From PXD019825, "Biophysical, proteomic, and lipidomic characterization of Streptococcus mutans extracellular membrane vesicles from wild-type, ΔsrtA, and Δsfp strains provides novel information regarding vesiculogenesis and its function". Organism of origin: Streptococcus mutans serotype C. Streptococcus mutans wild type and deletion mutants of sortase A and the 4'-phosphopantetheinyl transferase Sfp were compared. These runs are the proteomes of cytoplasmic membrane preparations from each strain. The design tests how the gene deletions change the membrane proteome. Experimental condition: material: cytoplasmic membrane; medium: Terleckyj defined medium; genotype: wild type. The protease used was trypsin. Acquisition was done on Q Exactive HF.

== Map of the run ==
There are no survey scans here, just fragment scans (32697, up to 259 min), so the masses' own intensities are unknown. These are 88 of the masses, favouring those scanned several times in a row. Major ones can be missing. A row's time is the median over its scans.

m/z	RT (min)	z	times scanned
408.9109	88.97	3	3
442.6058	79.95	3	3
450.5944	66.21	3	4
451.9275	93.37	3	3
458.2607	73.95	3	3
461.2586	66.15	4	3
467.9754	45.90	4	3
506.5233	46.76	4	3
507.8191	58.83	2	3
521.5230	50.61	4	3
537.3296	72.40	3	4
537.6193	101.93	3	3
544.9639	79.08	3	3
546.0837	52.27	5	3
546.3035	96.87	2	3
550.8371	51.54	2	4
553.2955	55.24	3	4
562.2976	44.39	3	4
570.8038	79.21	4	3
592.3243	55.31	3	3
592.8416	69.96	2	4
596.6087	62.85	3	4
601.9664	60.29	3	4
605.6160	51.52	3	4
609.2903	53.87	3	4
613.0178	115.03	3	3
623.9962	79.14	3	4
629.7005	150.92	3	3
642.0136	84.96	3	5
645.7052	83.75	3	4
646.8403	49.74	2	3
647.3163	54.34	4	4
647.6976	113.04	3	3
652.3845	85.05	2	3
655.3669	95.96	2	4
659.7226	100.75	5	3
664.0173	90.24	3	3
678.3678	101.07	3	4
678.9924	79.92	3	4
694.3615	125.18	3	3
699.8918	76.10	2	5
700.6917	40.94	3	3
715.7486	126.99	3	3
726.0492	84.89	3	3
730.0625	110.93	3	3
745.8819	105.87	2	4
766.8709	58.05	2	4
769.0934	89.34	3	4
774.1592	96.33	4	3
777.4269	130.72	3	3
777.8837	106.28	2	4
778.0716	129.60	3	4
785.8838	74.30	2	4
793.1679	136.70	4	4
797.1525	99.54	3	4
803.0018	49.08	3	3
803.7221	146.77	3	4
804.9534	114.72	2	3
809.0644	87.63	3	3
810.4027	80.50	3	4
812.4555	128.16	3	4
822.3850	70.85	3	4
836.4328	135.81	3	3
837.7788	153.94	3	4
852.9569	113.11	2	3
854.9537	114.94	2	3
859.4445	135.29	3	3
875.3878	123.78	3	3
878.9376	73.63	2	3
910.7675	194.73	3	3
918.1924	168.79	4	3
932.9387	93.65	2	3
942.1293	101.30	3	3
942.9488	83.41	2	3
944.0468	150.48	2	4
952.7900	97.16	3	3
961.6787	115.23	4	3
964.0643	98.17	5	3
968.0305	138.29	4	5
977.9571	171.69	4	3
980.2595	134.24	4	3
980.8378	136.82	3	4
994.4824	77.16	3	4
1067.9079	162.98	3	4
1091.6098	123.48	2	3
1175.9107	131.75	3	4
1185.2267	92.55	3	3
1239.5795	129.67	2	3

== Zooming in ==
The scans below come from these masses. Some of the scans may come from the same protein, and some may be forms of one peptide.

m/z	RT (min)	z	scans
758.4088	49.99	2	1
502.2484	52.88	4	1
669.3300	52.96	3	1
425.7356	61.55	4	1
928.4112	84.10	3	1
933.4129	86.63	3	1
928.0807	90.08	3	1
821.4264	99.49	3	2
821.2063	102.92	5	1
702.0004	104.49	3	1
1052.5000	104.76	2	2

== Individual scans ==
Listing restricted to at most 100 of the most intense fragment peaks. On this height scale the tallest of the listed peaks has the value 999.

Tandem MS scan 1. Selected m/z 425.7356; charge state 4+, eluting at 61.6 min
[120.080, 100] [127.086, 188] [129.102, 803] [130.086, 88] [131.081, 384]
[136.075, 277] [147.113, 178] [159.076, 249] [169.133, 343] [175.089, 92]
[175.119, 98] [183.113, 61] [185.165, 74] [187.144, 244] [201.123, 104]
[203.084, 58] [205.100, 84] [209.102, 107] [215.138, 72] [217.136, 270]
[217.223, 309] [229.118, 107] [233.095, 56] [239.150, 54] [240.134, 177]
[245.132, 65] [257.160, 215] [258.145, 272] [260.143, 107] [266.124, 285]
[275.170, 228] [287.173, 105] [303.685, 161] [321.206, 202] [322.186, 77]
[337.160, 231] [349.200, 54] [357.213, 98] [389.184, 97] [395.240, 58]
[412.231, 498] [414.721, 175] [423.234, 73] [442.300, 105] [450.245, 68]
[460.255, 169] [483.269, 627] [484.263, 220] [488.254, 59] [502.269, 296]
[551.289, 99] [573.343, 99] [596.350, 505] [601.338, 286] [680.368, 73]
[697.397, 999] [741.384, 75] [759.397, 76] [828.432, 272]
Match: IMKEVLSAMTLAHQK
Estimated confidence: 99%
Other possibilities: none
Matched peaks: 129.102 y1-18, 130.086 y1-17, 131.081 int. SA-28, 147.113 y1, 159.076 int. SA, 175.089 int. AM-28, 183.113 int. LS-18, 187.144 int. TL-28, 201.123 int. LS, 203.084 int. AM, 205.100 int. MT-28, 209.102 int. AH, 215.138 int. TL, 217.136 a2, 229.118 int. EV, 233.095 int. MT, 245.132 b2, 257.160 y2-18, 258.145 y2-17, 260.143 int. MK, 266.124 int. HQ, 275.170 y2, 322.186 int. LAH, 337.160 int. AHQ, 349.200 y6^2+, 357.213 int. KEV, 389.184 int. MKE, 412.231 y3, 414.721 y7^2+, 423.234 int. TLAH, 450.245 y8^2+, 483.269 y4, 484.263 b4-18, 488.254 int. MKEV, 502.269 b4, 573.343 a5, 596.350 y5, 601.338 b5, 680.368 y6-17, 697.397 y6, 828.432 y7

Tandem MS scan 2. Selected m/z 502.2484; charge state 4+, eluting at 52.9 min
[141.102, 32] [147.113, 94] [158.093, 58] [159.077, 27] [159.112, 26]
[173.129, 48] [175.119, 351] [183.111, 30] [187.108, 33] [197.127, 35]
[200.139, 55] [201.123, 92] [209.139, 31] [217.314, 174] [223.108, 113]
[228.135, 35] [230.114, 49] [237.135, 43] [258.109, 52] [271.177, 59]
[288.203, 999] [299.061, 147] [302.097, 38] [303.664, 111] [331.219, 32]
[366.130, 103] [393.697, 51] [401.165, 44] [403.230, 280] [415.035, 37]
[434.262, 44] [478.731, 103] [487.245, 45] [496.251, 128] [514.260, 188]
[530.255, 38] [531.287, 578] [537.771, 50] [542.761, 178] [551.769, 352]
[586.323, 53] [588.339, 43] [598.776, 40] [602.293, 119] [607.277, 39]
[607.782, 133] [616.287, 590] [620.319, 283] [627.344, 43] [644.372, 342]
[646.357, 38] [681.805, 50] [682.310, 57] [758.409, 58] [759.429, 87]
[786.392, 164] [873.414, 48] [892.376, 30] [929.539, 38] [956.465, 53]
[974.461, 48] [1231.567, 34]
Match: LTDRYHSTQEMLQDLR
Estimated confidence: 99%
Other possibilities: none
Matched peaks: 158.093 y1-17, 175.119 y1, 197.127 b2-18, 230.114 int. TQ, 258.109 int. QE, 271.177 y2-17, 288.203 y2, 393.697 b6^2+, 403.230 y3, 478.731 b8-18^2+, 514.260 y4-17, 531.287 y4, 542.761 b9-18^2+, 551.769 b9^2+, 607.277 b10-18^2+, 616.287 b10^2+, 627.344 y5-17, 644.372 y5, 681.805 b11^2+, 682.310 b11^2+ M+1, 786.392 b6, 873.414 b7, 956.465 b8-18, 974.461 b8, 1231.567 b10

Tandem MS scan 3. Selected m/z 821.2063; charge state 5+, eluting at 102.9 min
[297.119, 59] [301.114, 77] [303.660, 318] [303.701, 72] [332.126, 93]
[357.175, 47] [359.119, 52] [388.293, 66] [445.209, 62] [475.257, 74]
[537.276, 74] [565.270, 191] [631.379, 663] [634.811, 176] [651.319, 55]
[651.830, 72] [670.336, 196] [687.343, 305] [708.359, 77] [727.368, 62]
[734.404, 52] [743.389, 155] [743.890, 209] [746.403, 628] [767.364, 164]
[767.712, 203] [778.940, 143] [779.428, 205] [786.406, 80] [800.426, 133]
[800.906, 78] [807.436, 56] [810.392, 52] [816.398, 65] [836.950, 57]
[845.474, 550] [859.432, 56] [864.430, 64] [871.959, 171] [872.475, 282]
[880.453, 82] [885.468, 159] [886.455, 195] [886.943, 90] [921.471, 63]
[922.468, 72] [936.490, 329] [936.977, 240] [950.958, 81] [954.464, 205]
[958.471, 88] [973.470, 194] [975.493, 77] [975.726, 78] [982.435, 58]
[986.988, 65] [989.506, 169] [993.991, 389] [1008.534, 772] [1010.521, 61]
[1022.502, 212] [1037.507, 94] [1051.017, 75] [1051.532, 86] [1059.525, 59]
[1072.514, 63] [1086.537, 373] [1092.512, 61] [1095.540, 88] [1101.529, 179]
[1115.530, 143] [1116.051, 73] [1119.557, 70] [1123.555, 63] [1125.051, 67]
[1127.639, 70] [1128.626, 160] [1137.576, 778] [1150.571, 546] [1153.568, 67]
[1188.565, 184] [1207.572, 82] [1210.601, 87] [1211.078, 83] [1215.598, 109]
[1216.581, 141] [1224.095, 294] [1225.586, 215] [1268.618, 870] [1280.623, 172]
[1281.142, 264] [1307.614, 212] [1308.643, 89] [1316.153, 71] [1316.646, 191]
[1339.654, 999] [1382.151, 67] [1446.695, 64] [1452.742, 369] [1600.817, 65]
Match: AMAELN[Deamidated]HPNIVAIRDIGEEDGQQFLAMEYVDGADLKK
Estimated confidence: 40%
Other possibilities: AMAELNHPN[Deamidated]IVAIRDIGEEDGQQFLAMEYVDGADLKK (confidence 35%); AMAELNHPNIVAIRDIGEEDGQQFLAMEYVDGADLKK selected as M+1 (confidence 5%)
Matched peaks for the first candidate: 301.114 int. DGQ, 332.126 int. MAE, 357.175 int. GADL, 359.119 int. DGAD, 388.293 y3, 445.209 int. MAEL, 631.379 y6, 634.811 y11^2+, 670.336 y12^2+, 746.403 y7, 845.474 y8, 864.430 y15^2+, 871.959 b16-17^2+, 880.453 b16^2+, 1008.534 y9, 1086.537 b20-18^2+, 1092.512 b10, 1095.540 b20^2+, 1115.530 b21-17^2+, 1119.557 b30^3+, 1137.576 y10, 1268.618 y11, 1316.646 b24-18^2+, 1339.654 y12, 1382.151 b25^2+, 1452.742 y13

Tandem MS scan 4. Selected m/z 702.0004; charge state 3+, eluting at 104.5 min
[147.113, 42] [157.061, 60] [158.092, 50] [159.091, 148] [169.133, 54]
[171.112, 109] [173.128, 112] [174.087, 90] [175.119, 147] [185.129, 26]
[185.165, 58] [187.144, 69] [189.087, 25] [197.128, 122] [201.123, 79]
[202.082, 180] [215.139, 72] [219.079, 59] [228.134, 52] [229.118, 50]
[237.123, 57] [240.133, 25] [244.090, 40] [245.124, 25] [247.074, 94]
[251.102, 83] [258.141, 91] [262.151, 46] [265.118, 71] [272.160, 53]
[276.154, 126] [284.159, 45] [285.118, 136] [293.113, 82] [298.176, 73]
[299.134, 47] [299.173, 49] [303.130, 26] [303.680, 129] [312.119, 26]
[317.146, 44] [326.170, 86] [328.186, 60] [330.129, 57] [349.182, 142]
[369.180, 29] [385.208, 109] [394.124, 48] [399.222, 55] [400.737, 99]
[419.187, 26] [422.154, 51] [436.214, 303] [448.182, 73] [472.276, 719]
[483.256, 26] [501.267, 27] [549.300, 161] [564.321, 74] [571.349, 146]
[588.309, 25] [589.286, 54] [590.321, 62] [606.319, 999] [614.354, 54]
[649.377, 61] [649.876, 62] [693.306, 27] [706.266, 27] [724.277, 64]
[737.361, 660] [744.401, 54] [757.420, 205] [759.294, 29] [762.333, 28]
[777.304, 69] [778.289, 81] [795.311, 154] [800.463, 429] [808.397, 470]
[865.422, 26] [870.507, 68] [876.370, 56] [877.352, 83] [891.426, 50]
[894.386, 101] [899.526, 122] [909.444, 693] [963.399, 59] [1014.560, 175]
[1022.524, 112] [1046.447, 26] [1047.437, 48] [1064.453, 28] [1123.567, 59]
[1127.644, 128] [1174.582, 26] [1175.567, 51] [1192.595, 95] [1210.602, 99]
Match: NSTYEEAVSTLTAMGISSSR
Estimated confidence: 99%
Other possibilities: none
Matched peaks: 158.092 y1-17, 171.112 int. AV, 173.128 int. IS-28, 174.087 a2, 175.119 y1, 187.144 int. TL-28, 189.087 int. ST, 197.128 int. TL-18, 201.123 int. IS, 202.082 b2, 215.139 int. TL, 237.123 int. TY-28, 245.124 y2-17, 262.151 y2, 265.118 int. TY, 285.118 b3-18, 293.113 int. YE, 303.130 b3, 312.119 int. EEA-18, 330.129 int. EEA, 349.182 y3, 369.180 y7^2+, 419.187 y4-17, 422.154 int. YEE, 436.214 y4, 448.182 b4-18, 549.300 y5, 588.309 y6-18, 606.319 y6, 706.266 b6-18, 724.277 b6, 737.361 y7, 777.304 b7-18, 778.289 b7-17, 795.311 b7, 808.397 y8, 876.370 b8-18, 877.352 b8-17, 891.426 y9-18, 894.386 b8, 909.444 y9, 963.399 b9-18, 1022.524 y10, 1064.453 b10-18, 1123.567 y11, 1192.595 y12-18, 1210.602 y12
Further peaks fit a co-eluting peptide: TTNLALEYSDQLWVPVEK, charge 3, m/z 702.70; its peaks: 147.113 y1, 276.154 y2, 317.146 b3, 472.276 y4, 501.267 b5, 614.354 b6, 757.420 y6, 870.507 y7

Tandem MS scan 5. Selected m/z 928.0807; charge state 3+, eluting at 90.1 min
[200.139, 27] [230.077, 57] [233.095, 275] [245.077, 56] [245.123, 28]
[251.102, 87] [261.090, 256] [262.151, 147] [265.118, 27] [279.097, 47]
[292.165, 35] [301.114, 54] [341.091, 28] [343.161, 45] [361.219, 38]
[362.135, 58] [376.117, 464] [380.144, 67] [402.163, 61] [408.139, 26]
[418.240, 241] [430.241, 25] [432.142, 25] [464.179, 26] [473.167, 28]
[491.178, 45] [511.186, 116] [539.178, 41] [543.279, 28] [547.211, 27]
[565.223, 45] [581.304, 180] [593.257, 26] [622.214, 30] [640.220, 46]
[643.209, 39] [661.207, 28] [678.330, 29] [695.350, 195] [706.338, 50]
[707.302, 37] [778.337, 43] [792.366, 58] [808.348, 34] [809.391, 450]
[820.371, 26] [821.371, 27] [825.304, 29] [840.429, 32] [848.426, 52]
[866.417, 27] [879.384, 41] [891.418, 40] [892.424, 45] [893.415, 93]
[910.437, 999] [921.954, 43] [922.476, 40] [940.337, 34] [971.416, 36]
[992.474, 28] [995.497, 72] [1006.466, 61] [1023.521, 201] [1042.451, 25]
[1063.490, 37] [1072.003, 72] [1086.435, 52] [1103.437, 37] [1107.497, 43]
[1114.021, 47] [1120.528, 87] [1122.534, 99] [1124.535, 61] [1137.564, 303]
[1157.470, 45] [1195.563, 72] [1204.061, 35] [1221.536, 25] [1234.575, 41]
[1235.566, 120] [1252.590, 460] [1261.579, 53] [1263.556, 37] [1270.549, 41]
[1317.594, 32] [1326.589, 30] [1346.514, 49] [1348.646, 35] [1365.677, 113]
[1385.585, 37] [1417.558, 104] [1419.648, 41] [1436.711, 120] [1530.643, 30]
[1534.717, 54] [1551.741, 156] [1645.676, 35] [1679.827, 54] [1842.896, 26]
Match: MEDYTGQDYKDAIDNLTNNYGVSR
Estimated confidence: 99%
Other possibilities: none
Matched peaks: 230.077 int. DN, 233.095 a2, 245.077 int. ED, 245.123 y2-17, 251.102 int. DY-28, 261.090 b2, 262.151 y2, 265.118 int. YT, 279.097 int. DY, 292.165 int. YK, 301.114 int. GQD, 343.161 int. IDN, 361.219 y3, 362.135 int. DYT-18, 376.117 b3, 380.144 int. DYT, 402.163 int. TGQD, 408.139 int. EDY, 418.240 y4, 464.179 int. GQDY, 511.186 a4, 539.178 b4, 581.304 y5, 622.214 b5-18, 695.350 y6, 792.366 y7-17, 809.391 y7, 825.304 b7, 892.424 y8-18, 893.415 y8-17, 910.437 y8, 921.954 y16^2+, 940.337 b8, 1023.521 y9, 1063.490 y19-17^2+, 1072.003 y19^2+, 1114.021 y20-17^2+, 1120.528 y10-17, 1122.534 y20^2+, 1137.564 y10, 1204.061 y21^2+, 1234.575 y11-18, 1235.566 y11-17, 1252.590 y11, 1261.579 y22^2+, 1317.594 y23-17^2+, 1346.514 b11, 1348.646 y12-17, 1365.677 y12, 1417.558 b12, 1436.711 y13, 1530.643 b13, 1534.717 y14-17, 1551.741 y14, 1645.676 b14, 1679.827 y15, 1842.896 y16

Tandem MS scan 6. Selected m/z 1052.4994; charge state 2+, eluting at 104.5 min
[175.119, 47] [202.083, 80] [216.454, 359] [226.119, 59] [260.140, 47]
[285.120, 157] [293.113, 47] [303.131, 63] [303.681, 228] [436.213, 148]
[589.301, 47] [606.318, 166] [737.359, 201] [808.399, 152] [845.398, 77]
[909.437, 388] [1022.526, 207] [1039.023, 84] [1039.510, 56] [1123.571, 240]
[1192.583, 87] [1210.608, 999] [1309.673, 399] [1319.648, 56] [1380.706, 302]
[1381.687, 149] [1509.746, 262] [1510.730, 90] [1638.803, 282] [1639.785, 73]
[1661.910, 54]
The same neutral mass as scan 4, at another charge and at about the same time. Shared peaks include that scan's y4, y6, y7, y8, y9, y10, y11 and y12.
Match: NSTYEEAVSTLTAMGISSSR
Estimated confidence: 99%
Other possibilities: none
Matched peaks: 175.119 y1, 202.083 b2, 285.120 b3-18, 293.113 int. YE, 303.131 b3, 436.213 y4, 589.301 y6-17, 606.318 y6, 737.359 y7, 808.399 y8, 909.437 y9, 1022.526 y10, 1123.571 y11, 1192.583 y12-18, 1210.608 y12, 1309.673 y13, 1380.706 y14, 1509.746 y15, 1638.803 y16

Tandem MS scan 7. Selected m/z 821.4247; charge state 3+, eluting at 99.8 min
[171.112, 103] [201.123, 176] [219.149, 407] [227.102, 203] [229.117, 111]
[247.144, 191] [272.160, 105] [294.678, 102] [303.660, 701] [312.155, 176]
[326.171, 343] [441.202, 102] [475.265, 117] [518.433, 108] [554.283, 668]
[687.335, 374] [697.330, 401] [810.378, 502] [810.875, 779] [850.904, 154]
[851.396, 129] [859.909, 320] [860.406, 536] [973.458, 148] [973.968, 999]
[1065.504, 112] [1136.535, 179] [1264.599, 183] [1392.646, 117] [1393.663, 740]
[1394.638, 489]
Match: no peptide assigned

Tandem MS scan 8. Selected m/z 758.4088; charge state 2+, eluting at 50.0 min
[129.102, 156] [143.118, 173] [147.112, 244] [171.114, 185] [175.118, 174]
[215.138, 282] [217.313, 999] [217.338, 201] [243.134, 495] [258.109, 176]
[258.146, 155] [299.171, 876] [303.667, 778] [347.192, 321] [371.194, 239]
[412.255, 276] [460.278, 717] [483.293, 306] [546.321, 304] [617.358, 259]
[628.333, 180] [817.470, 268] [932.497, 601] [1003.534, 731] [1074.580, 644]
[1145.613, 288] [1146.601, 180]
Match: LEQAAAN[Deamidated]SLAAQSLK
Estimated confidence: 99%
Other possibilities: none
Matched peaks: 129.102 y1-18, 147.112 y1, 215.138 a2, 243.134 b2, 258.109 int. EQ, 371.194 b3, 546.321 y5, 617.358 y6, 628.333 y13-18^2+, 817.470 y8, 932.497 y9, 1003.534 y10, 1074.580 y11, 1145.613 y12

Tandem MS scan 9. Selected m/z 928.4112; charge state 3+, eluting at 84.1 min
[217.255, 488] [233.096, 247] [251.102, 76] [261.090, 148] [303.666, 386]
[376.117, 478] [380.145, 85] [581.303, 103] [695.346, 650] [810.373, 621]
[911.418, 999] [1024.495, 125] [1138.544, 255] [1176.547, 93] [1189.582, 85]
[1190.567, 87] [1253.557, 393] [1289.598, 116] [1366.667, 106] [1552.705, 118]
Against scan 5, the neutral mass is about 0.99 Da heavier. The peaks in common include scan 5's b2, b3, y5 and y6. Moved by the same mass: that scan's y7 to 810.373, y8 to 911.418, y9 to 1024.495, y10 to 1138.544, y12 to 1366.667.
Match: MEDYTGQDYKDAIDNLTN[Deamidated]NYGVSR
Estimated confidence: 85%
Other possibilities: none
Matched peaks: 233.096 a2, 261.090 b2, 376.117 b3, 380.145 int. DYT, 581.303 y5, 695.346 y6, 810.373 y7, 911.418 y8, 1024.495 y9, 1138.544 y10, 1366.667 y12, 1552.705 y14

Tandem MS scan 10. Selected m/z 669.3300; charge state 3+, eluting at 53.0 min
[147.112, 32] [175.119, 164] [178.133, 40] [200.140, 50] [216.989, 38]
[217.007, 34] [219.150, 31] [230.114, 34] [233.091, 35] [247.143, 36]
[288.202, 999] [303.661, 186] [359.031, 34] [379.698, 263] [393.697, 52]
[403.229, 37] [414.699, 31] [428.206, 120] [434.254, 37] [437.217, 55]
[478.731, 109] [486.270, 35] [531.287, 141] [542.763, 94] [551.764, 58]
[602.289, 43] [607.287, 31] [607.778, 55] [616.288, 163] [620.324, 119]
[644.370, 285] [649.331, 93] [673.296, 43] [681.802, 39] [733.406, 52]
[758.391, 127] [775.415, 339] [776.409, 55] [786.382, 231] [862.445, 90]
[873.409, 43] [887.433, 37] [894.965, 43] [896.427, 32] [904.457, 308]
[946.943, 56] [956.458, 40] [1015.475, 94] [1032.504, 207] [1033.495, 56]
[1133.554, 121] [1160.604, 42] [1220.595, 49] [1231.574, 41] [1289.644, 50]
The same neutral mass as scan 2, in a different charge state and at about the same time. The peaks in common include that scan's b10, b10^2+, b11^2+, y1, y2, y3, y4 and y5.
Match: LTDRYHSTQEMLQDLR
Estimated confidence: 99%
Other possibilities: none
Matched peaks: 175.119 y1, 230.114 int. TQ, 288.202 y2, 379.698 y6-17^2+, 393.697 b6^2+, 403.229 y3, 428.206 b7-18^2+, 437.217 b7^2+, 478.731 b8-18^2+, 486.270 b4, 531.287 y4, 542.763 b9-18^2+, 551.764 b9^2+, 602.289 y10-17^2+, 607.287 b10-18^2+, 607.778 b10-17^2+, 616.288 b10^2+, 644.370 y5, 649.331 b5, 673.296 b11-17^2+, 681.802 b11^2+, 758.391 y6-17, 775.415 y6, 786.382 b6, 873.409 b7, 887.433 y7-17, 896.427 y14^2+, 904.457 y7, 946.943 y15^2+, 956.458 b8-18, 1015.475 y8-17, 1032.504 y8, 1133.554 y9, 1220.595 y10, 1231.574 b10

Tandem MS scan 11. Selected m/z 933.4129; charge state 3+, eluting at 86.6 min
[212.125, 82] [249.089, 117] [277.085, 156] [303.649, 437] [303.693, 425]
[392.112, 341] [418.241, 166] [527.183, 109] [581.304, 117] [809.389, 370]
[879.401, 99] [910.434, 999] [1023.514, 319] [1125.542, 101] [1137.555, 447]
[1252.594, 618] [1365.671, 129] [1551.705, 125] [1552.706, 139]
Relative to scan 5, the neutral mass is about 16.00 Da heavier. Recurring here: scan 5's y4, y5, y7, y8, y9, y10, y11 and y12. Shifted by that mass: scan 5's b2 to 277.085, b3 to 392.112.
Match: M[Oxidation]EDYTGQDYKDAIDNLTNNYGVSR
Estimated confidence: 90%
Other possibilities: none
Matched peaks: 249.089 a2, 277.085 b2, 392.112 b3, 418.241 y4, 581.304 y5, 809.389 y7, 910.434 y8, 1023.514 y9, 1137.555 y10, 1252.594 y11, 1365.671 y12

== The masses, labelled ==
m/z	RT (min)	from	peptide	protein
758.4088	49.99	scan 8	LEQAAAN[Deamidated]SLAAQSLK	pknB
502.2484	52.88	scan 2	LTDRYHSTQEMLQDLR	pknB
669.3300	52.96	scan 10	LTDRYHSTQEMLQDLR	pknB
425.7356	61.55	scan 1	IMKEVLSAMTLAHQK	pknB
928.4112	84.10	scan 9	MEDYTGQDYKDAIDNLTN[Deamidated]NYGVSR	pknB
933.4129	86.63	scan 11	M[Oxidation]EDYTGQDYKDAIDNLTNNYGVSR	pknB
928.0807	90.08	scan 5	MEDYTGQDYKDAIDNLTNNYGVSR	pknB
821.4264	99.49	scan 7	unlabelled	-
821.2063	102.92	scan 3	AMAELN[Deamidated]HPNIVAIRDIGEEDGQQFLAMEYVDGADLKK (only a guess)	pknB, if the peptide is right
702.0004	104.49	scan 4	NSTYEEAVSTLTAMGISSSR	pknB
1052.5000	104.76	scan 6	NSTYEEAVSTLTAMGISSSR	pknB

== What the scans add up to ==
- Scans 1, 2, 4, 5, 6, 8, 9, 10 and 11: 5 peptides of Serine/threonine-protein kinase StkP (pknB, A0AAX1K050). These scans cover residues 116-130, 255-270, 297-311, 439-462 and 513-532 of its 616 residues. Scan 3 may belong here too.